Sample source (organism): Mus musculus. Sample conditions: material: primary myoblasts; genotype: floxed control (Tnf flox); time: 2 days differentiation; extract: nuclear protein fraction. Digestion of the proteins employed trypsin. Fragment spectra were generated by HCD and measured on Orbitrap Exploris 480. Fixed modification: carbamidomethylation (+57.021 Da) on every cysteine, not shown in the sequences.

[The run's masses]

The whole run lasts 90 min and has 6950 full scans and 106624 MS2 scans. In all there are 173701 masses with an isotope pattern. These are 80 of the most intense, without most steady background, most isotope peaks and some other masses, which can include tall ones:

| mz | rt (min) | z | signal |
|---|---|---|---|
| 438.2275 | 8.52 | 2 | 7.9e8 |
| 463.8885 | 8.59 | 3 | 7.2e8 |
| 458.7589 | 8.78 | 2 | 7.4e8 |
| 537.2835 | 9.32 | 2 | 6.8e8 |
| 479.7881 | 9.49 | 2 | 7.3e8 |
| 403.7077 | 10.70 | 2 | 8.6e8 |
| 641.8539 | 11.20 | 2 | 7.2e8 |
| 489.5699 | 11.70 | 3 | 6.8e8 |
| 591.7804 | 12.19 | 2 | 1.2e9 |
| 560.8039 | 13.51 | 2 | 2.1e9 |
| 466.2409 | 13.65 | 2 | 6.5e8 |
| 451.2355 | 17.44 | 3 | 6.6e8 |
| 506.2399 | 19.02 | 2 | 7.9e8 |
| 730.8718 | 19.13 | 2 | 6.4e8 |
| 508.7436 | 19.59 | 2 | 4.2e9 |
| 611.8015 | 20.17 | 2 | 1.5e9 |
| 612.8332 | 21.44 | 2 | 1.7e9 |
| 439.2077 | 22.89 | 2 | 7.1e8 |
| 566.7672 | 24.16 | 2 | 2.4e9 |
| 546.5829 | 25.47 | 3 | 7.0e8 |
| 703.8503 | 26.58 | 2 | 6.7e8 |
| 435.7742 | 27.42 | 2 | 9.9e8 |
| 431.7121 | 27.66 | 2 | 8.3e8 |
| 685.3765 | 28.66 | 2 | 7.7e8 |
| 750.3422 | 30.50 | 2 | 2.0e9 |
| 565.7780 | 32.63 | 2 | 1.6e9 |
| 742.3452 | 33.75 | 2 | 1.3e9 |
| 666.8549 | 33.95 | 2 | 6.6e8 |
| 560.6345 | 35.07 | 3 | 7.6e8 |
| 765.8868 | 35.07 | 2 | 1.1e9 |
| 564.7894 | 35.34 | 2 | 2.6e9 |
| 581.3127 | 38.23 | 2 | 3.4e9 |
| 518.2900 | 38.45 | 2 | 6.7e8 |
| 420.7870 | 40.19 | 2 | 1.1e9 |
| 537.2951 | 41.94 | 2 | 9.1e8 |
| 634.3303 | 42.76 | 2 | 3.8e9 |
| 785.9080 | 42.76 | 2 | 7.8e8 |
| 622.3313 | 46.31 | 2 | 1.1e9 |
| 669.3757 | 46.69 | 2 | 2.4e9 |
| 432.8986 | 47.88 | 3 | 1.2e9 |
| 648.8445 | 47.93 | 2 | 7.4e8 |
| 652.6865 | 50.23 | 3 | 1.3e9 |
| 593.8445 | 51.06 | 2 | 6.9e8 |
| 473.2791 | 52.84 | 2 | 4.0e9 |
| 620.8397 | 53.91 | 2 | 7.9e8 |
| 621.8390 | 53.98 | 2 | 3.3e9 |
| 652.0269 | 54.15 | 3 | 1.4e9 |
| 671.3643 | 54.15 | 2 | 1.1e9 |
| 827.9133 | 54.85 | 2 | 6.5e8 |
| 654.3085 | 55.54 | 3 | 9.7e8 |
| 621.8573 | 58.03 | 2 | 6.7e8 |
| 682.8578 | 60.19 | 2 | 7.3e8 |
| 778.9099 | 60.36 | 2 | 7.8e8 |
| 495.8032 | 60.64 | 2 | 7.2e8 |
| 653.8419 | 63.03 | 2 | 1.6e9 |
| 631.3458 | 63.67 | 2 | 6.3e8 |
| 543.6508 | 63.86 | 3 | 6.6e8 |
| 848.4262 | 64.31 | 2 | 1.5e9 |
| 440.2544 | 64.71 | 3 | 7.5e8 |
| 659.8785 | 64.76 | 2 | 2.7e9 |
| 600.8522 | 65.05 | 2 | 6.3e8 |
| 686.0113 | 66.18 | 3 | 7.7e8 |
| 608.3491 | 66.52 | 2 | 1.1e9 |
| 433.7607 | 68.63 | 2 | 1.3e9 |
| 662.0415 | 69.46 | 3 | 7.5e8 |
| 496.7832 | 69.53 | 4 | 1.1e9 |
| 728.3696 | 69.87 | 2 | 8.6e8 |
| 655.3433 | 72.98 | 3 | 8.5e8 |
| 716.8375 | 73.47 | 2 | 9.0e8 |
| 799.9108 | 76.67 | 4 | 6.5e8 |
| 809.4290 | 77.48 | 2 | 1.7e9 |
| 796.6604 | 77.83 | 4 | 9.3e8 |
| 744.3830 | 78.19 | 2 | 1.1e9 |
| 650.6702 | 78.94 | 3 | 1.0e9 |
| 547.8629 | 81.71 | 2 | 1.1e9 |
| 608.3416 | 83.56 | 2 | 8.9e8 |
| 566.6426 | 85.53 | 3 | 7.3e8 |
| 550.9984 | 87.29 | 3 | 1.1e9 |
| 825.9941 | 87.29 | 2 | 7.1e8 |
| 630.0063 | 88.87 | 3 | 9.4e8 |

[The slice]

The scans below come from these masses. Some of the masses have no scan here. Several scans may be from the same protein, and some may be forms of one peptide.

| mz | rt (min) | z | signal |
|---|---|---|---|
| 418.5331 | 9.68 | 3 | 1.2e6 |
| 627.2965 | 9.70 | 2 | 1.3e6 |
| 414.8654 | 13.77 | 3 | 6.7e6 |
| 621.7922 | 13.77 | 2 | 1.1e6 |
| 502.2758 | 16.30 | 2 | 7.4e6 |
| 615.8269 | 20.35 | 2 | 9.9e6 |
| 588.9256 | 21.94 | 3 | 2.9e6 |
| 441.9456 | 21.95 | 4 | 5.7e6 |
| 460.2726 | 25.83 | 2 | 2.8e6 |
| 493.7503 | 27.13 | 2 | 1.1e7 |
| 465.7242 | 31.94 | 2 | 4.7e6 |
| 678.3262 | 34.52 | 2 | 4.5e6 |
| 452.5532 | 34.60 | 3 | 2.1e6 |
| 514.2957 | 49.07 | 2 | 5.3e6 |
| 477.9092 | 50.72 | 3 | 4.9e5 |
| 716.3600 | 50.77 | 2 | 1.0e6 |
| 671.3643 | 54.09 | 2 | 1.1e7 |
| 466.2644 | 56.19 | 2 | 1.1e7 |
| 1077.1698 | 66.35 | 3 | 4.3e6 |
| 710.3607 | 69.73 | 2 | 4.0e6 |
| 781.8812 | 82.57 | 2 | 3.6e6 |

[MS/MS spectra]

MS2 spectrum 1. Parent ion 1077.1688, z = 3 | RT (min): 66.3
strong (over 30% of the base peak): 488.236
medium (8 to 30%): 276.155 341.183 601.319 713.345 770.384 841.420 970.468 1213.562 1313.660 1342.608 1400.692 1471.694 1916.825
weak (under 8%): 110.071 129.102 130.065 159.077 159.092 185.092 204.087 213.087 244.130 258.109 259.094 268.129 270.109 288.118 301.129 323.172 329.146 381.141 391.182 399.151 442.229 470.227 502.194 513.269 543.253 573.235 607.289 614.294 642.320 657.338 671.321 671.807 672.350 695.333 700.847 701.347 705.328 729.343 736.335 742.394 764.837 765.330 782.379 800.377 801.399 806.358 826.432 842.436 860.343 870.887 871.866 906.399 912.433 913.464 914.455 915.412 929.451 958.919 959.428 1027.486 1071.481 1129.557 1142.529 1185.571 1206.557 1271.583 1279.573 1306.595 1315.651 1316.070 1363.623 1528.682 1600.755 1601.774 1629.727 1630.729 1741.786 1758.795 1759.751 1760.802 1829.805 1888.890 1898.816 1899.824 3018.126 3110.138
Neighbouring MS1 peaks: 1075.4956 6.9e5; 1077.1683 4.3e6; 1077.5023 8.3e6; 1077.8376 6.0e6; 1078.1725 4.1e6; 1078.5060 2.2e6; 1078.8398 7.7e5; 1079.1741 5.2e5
Ions assigned: imm. H (110.071), internal GT (159.077), imm. W (159.092), internal SP (185.092), internal PD (213.087), internal DK (244.130), internal QE (258.109), internal EE (259.094), internal EGT-H2O (270.109), y2 (276.155), internal EGT (288.118), b2 (301.129), internal QEA (329.146), internal PDK (341.183), y3 (391.182), internal QEAI (442.229), y4-H2O (470.227), y4 (488.236), internal EGWE (502.194), internal PSTVQ (513.269), b4 (543.253), y5 (601.319), b11++ (607.289), b5 (614.294), y12++ (657.338), b6 (671.321), b12++ (671.807), y6 (672.350), y13++ (700.847), y13++ 13C (701.347), b13++ (736.335), a7 (742.394), b14++ (764.837), b7 (770.384), y7 (801.399), b15-H2O++ (806.358), b8 (841.420), b16-H2O++ (870.887), b17-H2O++ (906.399), y8-NH3 (912.433), b17++ (915.412), y8 (929.451), b18++ (958.919), b18++ 13C (959.428), b9 (970.468), b10 (1027.486), prec-NH3+++ (1071.481), y10 (1129.557), a11 (1185.571), b23-NH3++ (1206.557), b11 (1213.562), y24-NH3++ (1271.583), b24++ (1279.573), b25-NH3++ (1306.595), y12 (1313.660), b12 (1342.608), y13 (1400.692), b14 (1528.682), y15 (1600.755), b15 (1629.727), b15 13C (1630.729), y17-NH3 (1741.786), b16 (1758.795), b17 (1829.805), b18-H2O (1898.816), b18-H2O 13C (1899.824), b18 (1916.825)
ID: HYELAGVAEGWEEGTEASPSTVQEAIPDKE, probability 99%
Protein: Huntingtin-interacting protein 1 (Hip1, Q8VD75)

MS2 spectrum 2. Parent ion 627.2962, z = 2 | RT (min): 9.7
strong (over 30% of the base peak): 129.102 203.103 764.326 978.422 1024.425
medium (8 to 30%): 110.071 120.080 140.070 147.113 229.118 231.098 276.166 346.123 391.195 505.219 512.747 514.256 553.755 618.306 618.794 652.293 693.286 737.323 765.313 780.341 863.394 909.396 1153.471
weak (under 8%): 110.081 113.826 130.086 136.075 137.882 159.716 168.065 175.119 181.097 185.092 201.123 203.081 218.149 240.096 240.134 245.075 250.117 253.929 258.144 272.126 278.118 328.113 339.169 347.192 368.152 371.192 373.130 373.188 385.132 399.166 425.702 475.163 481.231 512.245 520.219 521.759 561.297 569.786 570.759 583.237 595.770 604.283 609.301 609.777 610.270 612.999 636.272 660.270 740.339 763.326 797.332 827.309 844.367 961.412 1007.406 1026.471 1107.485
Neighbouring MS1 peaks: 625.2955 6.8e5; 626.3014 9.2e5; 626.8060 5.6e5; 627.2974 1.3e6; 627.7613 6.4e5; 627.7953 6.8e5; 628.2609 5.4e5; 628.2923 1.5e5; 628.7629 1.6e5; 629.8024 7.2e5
Ions assigned: imm. F (120.080), y1-H2O (129.102), y1-NH3 (130.086), y1 (147.113), y2-NH3 (201.123), y2 (218.149), b2 (276.166), y3 (347.192), b3-H2O (373.188), b3 (391.195), y10++ (553.755), b5 (561.297), prec-NH3++ (618.794), y5 (636.272), y6 (693.286), y7 (764.326), y8 (863.394), y9-NH3 (961.412), y9 (978.422), b10 (1107.485)
ID: FKDVAGCEEAK, probability 99%
Protein: Mitochondrial inner membrane m-AAA protease component AFG3L2 (Afg3l2, Q8JZQ2)

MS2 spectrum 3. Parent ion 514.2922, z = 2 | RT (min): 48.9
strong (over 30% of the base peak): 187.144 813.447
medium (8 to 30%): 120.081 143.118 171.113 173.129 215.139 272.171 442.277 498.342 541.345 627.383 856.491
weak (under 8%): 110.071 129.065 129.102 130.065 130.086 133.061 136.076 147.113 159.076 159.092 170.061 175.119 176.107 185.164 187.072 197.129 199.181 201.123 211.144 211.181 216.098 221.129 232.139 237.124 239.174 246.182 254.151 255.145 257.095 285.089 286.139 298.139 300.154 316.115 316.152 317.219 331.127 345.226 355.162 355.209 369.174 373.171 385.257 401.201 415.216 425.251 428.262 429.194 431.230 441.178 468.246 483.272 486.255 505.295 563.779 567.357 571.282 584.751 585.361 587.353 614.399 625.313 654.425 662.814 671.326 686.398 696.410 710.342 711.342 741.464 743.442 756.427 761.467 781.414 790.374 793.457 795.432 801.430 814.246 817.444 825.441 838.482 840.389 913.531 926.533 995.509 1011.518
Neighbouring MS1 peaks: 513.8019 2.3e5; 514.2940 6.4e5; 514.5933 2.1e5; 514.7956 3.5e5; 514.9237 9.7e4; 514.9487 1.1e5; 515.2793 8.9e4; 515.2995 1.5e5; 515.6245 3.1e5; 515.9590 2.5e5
Ions assigned: internal GE-CO (159.076), y1 (175.119), internal GE (187.072), a2 (187.144), b2-H2O (197.129), internal LP (211.144), b2 (215.139), b3-H2O (254.151), y2-NH3 (255.145), y2 (272.171), internal LGE (300.154), internal GEE (316.115), y3 (385.257), b4 (401.201), y4 (498.342), b6-H2O (625.313), y5 (627.383), y7-H2O (795.432), y7 (813.447), y8 (926.533)
ID: TLGEELLPR, probability 99%
Protein: Huntingtin-interacting protein 1 (Hip1, Q8VD75)
Probably mixed in: AVDSLVPIGR [z=2] - b2 (171.113), y2 (232.139), b3 (286.139), y3 (345.226), b4 (373.171), y4 (442.277), b5 (486.255), y5 (541.345), y7 (741.464), y8 (856.491)

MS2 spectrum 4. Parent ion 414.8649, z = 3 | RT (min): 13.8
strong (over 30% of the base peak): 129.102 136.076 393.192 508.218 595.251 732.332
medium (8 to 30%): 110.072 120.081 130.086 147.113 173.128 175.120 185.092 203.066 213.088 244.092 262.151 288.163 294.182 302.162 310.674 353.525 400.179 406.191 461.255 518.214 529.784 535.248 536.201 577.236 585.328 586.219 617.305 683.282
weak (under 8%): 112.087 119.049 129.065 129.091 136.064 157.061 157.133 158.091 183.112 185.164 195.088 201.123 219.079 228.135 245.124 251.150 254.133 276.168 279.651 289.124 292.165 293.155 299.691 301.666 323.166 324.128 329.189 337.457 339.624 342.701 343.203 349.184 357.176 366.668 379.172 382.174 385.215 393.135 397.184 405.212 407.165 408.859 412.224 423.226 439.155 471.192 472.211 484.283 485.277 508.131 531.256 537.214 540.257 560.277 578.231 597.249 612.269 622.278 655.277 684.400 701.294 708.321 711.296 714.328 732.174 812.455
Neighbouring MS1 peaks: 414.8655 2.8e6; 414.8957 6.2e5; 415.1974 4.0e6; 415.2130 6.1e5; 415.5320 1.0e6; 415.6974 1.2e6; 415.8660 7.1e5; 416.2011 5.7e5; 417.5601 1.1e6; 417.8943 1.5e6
Ions assigned: imm. R-NH3 (112.087), imm. Y (136.076), y1-NH3 (158.091), y1 (175.120), y2-NH3 (245.124), y2 (262.151), y5-H2O++ (289.124), b2 (292.165), internal NEL (357.176), y3 (393.192), prec-H2O+++ (408.859), y4 (508.218), b4-NH3 (518.214), y9-H2O++ (531.256), b4 (535.248), y9++ (540.257), y5-H2O (577.236), y5-NH3 (578.231), y5 (595.251), y6 (708.321)
ID: YKNELSDMSR, probability 99%
Protein: Huntingtin-interacting protein 1 (Hip1, Q8VD75)

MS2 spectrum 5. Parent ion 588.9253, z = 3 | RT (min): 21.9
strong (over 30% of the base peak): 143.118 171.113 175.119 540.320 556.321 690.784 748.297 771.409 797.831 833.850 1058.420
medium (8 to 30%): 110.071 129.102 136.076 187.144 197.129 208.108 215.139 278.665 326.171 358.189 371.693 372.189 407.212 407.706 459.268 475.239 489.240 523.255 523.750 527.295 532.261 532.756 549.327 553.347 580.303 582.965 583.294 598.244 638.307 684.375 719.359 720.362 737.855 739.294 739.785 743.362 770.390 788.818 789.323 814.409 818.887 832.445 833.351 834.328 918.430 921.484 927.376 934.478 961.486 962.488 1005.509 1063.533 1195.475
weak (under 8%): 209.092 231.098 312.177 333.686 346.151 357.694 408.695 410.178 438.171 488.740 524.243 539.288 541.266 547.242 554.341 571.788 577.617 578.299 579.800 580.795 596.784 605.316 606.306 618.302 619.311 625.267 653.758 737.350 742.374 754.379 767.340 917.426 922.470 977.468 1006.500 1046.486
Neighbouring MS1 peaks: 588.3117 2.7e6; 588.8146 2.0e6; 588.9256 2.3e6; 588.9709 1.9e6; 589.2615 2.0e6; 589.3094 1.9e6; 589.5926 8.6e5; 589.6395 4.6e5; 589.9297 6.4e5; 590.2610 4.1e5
Ions assigned: imm. H (110.071), imm. Y (136.076), a2 (143.118), b2 (171.113), y1 (175.119), y2 (312.177), internal N[Deamidated]GQH (438.171), y3 (475.239), y8++ (598.244), y4 (638.307), y9-NH3++ (653.758), y10++ (690.784), y11-H2O++ (739.294), y11-NH3++ (739.785), y11++ (748.297), y5 (767.340), y12-H2O++ (788.818), y12-NH3++ (789.323), y12++ (797.831), y13++ (833.351), y13++ 13C (833.850), y6 (927.376), y7 (1058.420), y8 (1195.475)
ID: VAVN[Deamidated]GQHMCEYYHR, probability 99%
Protein: Galectin-9 (Lgals9, O08573)

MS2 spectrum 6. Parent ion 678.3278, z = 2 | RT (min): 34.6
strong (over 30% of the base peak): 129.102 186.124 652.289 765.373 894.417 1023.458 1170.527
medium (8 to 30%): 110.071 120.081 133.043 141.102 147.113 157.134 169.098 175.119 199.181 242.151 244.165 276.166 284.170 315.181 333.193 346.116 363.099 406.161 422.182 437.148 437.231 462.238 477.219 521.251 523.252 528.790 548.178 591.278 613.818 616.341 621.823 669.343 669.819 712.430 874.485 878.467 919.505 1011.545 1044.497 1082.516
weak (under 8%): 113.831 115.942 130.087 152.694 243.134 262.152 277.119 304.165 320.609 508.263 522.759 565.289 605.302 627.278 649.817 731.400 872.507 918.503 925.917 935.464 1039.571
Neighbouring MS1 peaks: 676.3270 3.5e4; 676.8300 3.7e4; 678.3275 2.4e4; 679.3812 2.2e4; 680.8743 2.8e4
Ions assigned: imm. F (120.081), imm. C(cam) (133.043), b2-NH3 (169.098), y1 (175.119), b2 (186.124), internal EL (243.134), y2 (262.152), internal FE (277.119), b3-H2O (315.181), b3 (333.193), internal FEE (406.161), y3 (422.182), b4 (462.238), y4 (521.251), b5 (591.278), y10++ (649.817), y5 (652.289), prec-NH3++ (669.819), y6 (765.373), y7 (894.417), y8 (1023.458), y9 (1170.527)
ID: GKFEELMVCSR, probability 99%
Protein: Huntingtin-interacting protein 1 (Hip1, Q8VD75)

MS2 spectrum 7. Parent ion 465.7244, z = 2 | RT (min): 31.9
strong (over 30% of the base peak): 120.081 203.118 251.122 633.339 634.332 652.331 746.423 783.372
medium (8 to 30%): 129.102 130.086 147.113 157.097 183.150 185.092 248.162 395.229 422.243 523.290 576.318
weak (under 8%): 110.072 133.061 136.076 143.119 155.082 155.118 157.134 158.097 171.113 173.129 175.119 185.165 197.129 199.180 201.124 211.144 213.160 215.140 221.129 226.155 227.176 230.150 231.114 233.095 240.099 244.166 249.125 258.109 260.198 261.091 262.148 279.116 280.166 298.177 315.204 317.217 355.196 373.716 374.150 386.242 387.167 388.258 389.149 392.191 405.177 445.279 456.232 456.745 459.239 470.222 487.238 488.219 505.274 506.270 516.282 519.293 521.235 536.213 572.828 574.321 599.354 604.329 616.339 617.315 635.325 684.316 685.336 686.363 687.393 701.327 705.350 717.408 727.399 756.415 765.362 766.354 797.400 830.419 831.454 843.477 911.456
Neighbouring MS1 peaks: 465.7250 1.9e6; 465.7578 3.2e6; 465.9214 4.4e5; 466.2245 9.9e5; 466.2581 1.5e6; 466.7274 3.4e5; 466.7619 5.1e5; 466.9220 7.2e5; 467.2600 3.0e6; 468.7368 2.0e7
Ions assigned: imm. F (120.081), y1-H2O (129.102), y1-NH3 (130.086), y1 (147.113), internal FT-CO (221.129), y2-H2O (230.150), internal FT-H2O (231.114), internal ME-CO (233.095), internal EQ-H2O (240.099), y2 (248.162), internal FT (249.125), a2 (251.122), internal EQ (258.109), internal ME (261.091), y4++ (262.148), b2 (279.116), internal EQF-H2O (387.167), internal MEQ (389.149), y6++ (392.191), y3 (395.229), internal EQF (405.177), y4-H2O (505.274), y4 (523.290), b4 (536.213), y5 (652.331), y6-H2O (765.362), y6 (783.372)
ID: FMEQFTK, probability 99%
Protein: Huntingtin-interacting protein 1 (Hip1, Q8VD75)
Probably mixed in: SPIGGMAGIK [z=2] - b2 (185.092), y2 (260.198), b3 (298.177), y3 (317.217), b4 (355.196), y4 (388.258), y5 (519.293), y6 (576.318), y7 (633.339), y8 (746.423), y9 (843.477)

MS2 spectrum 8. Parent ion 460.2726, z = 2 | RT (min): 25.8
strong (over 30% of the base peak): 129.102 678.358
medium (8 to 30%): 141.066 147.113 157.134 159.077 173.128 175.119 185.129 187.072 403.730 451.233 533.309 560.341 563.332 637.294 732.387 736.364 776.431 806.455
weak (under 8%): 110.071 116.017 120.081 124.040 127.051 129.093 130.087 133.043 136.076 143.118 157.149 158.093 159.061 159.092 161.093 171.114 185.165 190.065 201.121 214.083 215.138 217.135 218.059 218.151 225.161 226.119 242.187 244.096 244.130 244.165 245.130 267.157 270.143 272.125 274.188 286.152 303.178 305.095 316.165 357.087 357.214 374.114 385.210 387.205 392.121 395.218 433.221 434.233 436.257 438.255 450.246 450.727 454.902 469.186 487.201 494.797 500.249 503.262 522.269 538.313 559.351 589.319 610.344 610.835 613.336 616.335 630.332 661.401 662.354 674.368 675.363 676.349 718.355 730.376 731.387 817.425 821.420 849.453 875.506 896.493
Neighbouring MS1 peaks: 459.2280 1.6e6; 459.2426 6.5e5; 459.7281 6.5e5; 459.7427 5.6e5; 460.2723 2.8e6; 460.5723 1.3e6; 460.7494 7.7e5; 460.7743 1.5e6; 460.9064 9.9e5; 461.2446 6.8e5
Ions assigned: imm. F (120.081), y1-NH3 (158.093), y1 (175.119), b2-NH3 (225.161), b2 (242.187), y2-NH3 (286.152), y2 (303.178), b3 (357.214), y6-NH3++ (395.218), y6++ (403.730), y3-NH3 (433.221), y3 (450.246), y4 (563.332), y5 (678.358), y6 (806.455)
ID: LKDLFQR, probability 99%
Protein: Huntingtin-interacting protein 1 (Hip1, Q8VD75)
Probably mixed in: CGSSLVDKPFAAK [z=3] - y1 (147.113), b2 (218.059), y2 (218.151), b4 (392.121), y4 (436.257), y5 (533.309), y6 (661.401), y7 (776.431), y8 (875.506)

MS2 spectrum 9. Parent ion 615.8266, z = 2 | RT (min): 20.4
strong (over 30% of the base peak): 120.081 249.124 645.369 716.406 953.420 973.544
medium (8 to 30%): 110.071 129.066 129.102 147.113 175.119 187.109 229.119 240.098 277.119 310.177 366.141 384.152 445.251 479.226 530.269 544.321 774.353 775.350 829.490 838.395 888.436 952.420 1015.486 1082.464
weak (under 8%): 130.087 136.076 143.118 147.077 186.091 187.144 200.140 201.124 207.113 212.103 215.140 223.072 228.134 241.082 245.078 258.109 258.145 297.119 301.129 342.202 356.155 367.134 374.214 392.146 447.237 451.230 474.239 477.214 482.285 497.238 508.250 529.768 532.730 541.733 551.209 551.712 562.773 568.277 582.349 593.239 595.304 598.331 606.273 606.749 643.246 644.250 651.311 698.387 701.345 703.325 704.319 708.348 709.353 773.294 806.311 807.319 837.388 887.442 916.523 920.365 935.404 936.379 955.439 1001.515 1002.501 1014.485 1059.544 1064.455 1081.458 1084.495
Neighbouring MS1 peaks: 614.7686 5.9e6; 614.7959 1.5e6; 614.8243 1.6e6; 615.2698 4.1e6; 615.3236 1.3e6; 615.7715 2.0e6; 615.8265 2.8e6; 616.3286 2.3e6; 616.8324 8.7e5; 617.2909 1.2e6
Ions assigned: y1 (175.119), b2-H2O (240.098), b2-NH3 (241.082), b2 (258.109), internal GSL (258.145), b3-H2O (297.119), y3 (374.214), b4-H2O (384.152), y4 (445.251), b5-H2O (497.238), y5 (544.321), b6-H2O (568.277), y6 (645.369), y7 (716.406), y8 (829.490), y9 (916.523), y10 (973.544)
ID: EQGSLATVAAQR, probability 99%
Protein: Huntingtin-interacting protein 1 (Hip1, Q8VD75)
Probably mixed in: FEDENFHYK [z=2] - y1 (147.113), b2 (277.119), y2 (310.177), b3 (392.146), y3 (447.237), y5 (708.348), y6 (837.388), y7 (952.420), y8 (1081.458)

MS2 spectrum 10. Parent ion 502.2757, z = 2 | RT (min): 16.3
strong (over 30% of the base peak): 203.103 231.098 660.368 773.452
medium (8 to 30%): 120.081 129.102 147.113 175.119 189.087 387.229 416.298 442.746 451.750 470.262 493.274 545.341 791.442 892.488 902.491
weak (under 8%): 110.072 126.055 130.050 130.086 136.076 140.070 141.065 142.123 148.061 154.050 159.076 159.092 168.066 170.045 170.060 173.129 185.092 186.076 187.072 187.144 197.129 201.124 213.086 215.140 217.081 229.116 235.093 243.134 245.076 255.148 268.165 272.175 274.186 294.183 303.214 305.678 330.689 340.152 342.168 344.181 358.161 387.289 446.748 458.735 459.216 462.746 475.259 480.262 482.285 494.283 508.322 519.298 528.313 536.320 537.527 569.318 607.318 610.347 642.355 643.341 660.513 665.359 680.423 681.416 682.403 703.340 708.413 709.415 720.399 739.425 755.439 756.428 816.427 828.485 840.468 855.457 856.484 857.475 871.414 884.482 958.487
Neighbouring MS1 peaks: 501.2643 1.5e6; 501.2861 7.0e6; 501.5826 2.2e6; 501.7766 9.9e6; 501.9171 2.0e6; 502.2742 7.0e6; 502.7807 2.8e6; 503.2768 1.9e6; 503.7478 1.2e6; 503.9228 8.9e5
Ions assigned: y1 (175.119), internal LD-CO (201.124), a2 (203.103), b2-H2O (213.086), internal EL-CO (215.140), internal DE-CO (217.081), internal LD (229.116), b2 (231.098), internal EL (243.134), internal DE (245.076), y2 (303.214), y5++ (330.689), internal ELD-H2O (340.152), b3 (344.181), internal ELD (358.161), y6++ (387.229), y3 (416.298), y7-H2O++ (442.746), y7++ (451.750), prec-H2O++ (493.274), y4-NH3 (528.313), y4 (545.341), y5-H2O (642.355), y5-NH3 (643.341), y5 (660.368), y6-H2O (755.439), y6-NH3 (756.428), y6 (773.452), y7-H2O (884.482), y7 (902.491)
ID: TELDELKR, probability 99%
Protein: Huntingtin-interacting protein 1 (Hip1, Q8VD75)

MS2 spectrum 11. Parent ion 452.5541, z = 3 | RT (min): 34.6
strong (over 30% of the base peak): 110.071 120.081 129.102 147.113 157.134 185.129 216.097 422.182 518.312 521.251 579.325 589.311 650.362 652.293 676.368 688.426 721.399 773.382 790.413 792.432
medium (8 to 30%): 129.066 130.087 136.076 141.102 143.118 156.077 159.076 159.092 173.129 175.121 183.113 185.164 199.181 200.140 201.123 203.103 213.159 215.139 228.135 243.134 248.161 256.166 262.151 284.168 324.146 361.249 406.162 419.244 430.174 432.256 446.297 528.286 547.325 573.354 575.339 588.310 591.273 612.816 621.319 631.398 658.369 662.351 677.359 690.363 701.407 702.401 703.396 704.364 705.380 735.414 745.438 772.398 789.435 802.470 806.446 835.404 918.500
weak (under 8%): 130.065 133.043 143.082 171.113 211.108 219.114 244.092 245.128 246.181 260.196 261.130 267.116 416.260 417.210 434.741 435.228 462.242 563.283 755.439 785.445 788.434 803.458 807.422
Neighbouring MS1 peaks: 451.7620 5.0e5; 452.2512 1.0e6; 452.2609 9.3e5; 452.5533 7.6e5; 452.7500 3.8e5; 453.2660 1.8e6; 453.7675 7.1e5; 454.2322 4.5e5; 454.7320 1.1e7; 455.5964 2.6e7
The same neutral mass as scan 6, in a different charge state and at about the same time. The peaks in common include scan 6's b5, y1, y2, y3, y4 and y5.
Ions assigned: imm. F (120.081), imm. C(cam) (133.043), y1 (175.121), y2-NH3 (245.128), y4++ (261.130), y2 (262.151), y3 (422.182), y4 (521.251), a5 (563.283), b5 (591.273), y5 (652.293), a6 (676.368), b6 (704.364), b7 (835.404)
ID: GKFEELMVCSR, probability 99%
Protein: Huntingtin-interacting protein 1 (Hip1, Q8VD75)
Probably mixed in: LAAAFAVSR [z=2] - b2 (185.129), b3 (256.166), y4 (432.256), y5 (579.325), y6 (650.362), y7 (721.399)

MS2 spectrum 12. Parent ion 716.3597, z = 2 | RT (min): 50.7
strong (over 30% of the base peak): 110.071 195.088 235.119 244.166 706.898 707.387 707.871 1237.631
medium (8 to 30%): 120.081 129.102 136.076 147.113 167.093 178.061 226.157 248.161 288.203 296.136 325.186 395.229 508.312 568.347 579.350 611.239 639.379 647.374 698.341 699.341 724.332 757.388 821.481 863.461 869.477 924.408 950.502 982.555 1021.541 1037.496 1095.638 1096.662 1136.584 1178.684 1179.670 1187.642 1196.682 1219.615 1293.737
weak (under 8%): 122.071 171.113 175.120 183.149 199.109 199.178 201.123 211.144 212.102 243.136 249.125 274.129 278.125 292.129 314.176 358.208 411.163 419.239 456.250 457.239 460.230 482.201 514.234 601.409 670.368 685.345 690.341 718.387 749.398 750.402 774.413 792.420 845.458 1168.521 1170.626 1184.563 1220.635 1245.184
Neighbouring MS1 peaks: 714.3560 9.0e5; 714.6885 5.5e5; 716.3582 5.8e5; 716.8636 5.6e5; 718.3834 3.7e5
Ions assigned: imm. H (110.071), imm. F (120.081), y1-H2O (129.102), y1 (147.113), a2 (167.093), b2 (195.088), y2 (248.161), b3-H2O (278.125), b3 (296.136), y3 (395.229), b4 (411.163), b5 (482.201), y4 (508.312), y5 (579.350), b6 (611.239), b7 (724.332), y7 (821.481), b9 (924.408), b10 (1037.496), y10 (1136.584), b11 (1184.563), y11-H2O (1219.615), y11 (1237.631)
ID: GHTDAEIEAIFTK, probability 99%
Protein: Polycystin-2 (Pkd2, O35245)

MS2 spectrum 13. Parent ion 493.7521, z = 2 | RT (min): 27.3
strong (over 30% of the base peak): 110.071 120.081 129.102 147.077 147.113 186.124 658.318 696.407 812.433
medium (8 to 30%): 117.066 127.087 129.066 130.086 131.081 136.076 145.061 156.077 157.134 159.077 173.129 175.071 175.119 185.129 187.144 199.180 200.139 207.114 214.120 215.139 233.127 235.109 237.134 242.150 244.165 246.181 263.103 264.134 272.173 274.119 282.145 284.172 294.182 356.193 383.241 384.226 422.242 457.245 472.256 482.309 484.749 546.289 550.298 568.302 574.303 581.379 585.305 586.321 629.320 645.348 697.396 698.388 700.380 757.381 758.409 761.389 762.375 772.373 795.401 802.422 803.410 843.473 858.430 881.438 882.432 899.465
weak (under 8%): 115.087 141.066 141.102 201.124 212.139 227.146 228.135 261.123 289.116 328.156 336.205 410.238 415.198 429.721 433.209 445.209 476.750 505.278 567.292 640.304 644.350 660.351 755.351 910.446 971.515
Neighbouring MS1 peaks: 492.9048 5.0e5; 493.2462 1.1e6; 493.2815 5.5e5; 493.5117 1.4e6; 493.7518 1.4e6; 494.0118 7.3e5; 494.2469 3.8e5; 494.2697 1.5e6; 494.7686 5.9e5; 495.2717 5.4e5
Ions assigned: imm. F (120.081), y1-H2O (129.102), y1-NH3 (130.086), imm. Y (136.076), a2 (147.077), y1 (147.113), b2 (175.071), a3 (261.123), b3 (289.116), y2 (294.182), internal NLQ (356.193), y3 (457.245), prec-H2O++ (484.749), y4-H2O (567.292), y4 (585.305), y5 (698.388), y6-NH3 (795.401), y6 (812.433), y7-NH3 (882.432), y7 (899.465)
ID: SSNLQYFK, probability 99%
Protein: Huntingtin-interacting protein 1 (Hip1, Q8VD75)

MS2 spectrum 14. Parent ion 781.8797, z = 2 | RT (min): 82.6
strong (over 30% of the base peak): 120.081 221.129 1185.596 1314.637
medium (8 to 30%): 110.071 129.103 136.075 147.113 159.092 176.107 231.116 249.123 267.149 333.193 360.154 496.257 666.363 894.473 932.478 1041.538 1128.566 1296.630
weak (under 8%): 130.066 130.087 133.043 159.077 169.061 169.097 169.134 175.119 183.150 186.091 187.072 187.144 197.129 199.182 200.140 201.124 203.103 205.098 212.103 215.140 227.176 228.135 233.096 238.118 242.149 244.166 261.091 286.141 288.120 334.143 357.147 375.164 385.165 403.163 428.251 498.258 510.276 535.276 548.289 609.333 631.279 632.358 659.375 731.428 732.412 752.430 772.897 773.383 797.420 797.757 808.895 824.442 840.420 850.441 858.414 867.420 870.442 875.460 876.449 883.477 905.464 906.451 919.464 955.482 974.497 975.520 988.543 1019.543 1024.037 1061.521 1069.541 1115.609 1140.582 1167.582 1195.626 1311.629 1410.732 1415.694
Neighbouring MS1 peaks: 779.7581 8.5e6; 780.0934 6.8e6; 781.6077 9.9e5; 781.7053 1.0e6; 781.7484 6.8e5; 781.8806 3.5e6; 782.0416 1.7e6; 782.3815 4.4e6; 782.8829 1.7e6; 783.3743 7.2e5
Ions assigned: imm. F (120.081), y1-H2O (129.103), y1-NH3 (130.087), imm. Y (136.075), y1 (147.113), internal EG-CO (159.077), imm. W (159.092), internal EG-H2O (169.061), internal EG (187.072), a2 (221.129), b2-H2O (231.116), b2 (249.123), internal LDG (286.141), internal TEG (288.120), y2 (333.193), b3-H2O (360.154), y3 (496.257), y5 (666.363), y7 (894.473), y8 (1041.538), y9 (1128.566), y10-H2O (1167.582), y10 (1185.596), y11-H2O (1296.630), y11 (1314.637), y12 (1415.694)
ID: FTEGSFLDGLYWK, probability 99%
Protein: Polycystin-2 (Pkd2, O35245)

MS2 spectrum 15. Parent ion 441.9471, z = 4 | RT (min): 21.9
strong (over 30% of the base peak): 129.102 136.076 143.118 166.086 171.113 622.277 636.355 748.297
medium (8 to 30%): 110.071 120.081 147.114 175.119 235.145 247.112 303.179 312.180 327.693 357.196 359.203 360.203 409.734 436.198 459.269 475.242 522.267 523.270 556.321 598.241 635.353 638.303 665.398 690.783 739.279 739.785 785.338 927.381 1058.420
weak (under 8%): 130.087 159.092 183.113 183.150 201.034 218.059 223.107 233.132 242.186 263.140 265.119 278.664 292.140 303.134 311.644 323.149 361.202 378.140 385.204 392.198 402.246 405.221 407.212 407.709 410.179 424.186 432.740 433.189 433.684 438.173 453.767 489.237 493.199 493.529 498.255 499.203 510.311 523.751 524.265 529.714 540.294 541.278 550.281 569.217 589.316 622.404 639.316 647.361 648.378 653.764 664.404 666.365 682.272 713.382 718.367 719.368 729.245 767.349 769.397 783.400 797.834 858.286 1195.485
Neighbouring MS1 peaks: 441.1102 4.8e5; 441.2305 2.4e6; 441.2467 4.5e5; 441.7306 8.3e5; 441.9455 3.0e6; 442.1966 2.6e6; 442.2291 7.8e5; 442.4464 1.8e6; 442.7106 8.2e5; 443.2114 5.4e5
The same neutral mass as scan 5, in a different charge state and at about the same time. The peaks in common include that scan's y5, y6, y7, y8, y8++, y10++, y11++ and y12++.
Ions assigned: imm. H (110.071), imm. Y (136.076), a2 (143.118), b2 (171.113), y1 (175.119), a3 (242.186), y2 (312.180), internal GQH (323.149), internal N[Deamidated]GQH (438.173), y3 (475.242), y11+++ (499.203), y7++ (529.714), y8++ (598.241), y4 (638.303), y9-NH3++ (653.764), y10-NH3++ (682.272), y10++ (690.783), y11-NH3++ (739.785), y11++ (748.297), y5 (767.349), y12++ (797.834), y6 (927.381), y7 (1058.420), y8 (1195.485)
ID: VAVN[Deamidated]GQHMCEYYHR, probability 99%
Protein: Galectin-9 (Lgals9, O08573)

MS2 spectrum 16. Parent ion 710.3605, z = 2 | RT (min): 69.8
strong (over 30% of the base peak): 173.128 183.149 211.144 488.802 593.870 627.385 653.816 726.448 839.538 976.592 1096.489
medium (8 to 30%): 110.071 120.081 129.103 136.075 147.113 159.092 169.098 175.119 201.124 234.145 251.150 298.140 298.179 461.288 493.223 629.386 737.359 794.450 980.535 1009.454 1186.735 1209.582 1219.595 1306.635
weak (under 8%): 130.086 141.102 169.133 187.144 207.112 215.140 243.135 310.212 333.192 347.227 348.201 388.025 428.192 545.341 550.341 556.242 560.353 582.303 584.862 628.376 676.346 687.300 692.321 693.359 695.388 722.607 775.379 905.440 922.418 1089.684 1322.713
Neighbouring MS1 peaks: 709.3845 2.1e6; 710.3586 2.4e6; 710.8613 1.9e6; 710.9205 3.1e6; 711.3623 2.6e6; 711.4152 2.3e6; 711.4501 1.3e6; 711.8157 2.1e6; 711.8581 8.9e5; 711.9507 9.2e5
Ions assigned: y1-H2O (129.103), y1-NH3 (130.086), y1 (147.113), imm. W (159.092), a2 (183.149), b2 (211.144), internal PLS (298.179), y2 (333.192), y3 (493.223), y11++ (653.816), y5 (737.359), y7 (922.418), y8 (1009.454), y9 (1096.489), y10 (1209.582), y11 (1306.635)
ID: LPLSSNAMLCWK, probability 99%
Protein: Huntingtin-interacting protein 1 (Hip1, Q8VD75)

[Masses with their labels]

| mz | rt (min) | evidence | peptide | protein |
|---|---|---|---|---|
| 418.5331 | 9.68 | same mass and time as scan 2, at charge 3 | FKDVAGCEEAK | Afg3l2 |
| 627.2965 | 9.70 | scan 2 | FKDVAGCEEAK | Afg3l2 |
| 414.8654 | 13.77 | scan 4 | YKNELSDMSR | Hip1 |
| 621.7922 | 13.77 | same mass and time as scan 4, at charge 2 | YKNELSDMSR | Hip1 |
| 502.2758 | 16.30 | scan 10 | TELDELKR | Hip1 |
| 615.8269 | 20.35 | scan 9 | EQGSLATVAAQR | Hip1 |
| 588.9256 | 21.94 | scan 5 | VAVN[Deamidated]GQHMCEYYHR | Lgals9 |
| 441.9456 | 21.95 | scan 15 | VAVN[Deamidated]GQHMCEYYHR | Lgals9 |
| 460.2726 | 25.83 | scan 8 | LKDLFQR | Hip1 |
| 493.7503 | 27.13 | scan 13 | SSNLQYFK | Hip1 |
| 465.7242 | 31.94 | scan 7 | FMEQFTK | Hip1 |
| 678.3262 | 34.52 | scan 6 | GKFEELMVCSR | Hip1 |
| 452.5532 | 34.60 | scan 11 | GKFEELMVCSR | Hip1 |
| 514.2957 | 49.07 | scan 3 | TLGEELLPR | Hip1 |
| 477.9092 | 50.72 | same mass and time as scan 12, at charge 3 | GHTDAEIEAIFTK | Pkd2 |
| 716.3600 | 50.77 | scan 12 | GHTDAEIEAIFTK | Pkd2 |
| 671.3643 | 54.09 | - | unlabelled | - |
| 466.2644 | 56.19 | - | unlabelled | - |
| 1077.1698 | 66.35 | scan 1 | HYELAGVAEGWEEGTEASPSTVQEAIPDKE | Hip1 |
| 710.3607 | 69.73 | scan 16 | LPLSSNAMLCWK | Hip1 |
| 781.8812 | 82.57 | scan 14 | FTEGSFLDGLYWK | Pkd2 |

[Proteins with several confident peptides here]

- Scans 1, 3, 4, 6, 7, 8, 9, 10, 11, 13 and 16: 10 peptides of Huntingtin-interacting protein 1 (Hip1, Q8VD75). These scans cover residues 83-94, 117-126, 262-283, 435-442, 568-579, 754-762, 890-900 and 1000-1029 of its 1029 residues.
- Scans 12 and 14: 2 peptides of Polycystin-2 (Pkd2, O35245). These scans cover residues 280-292 and 747-759 of its 966 residues.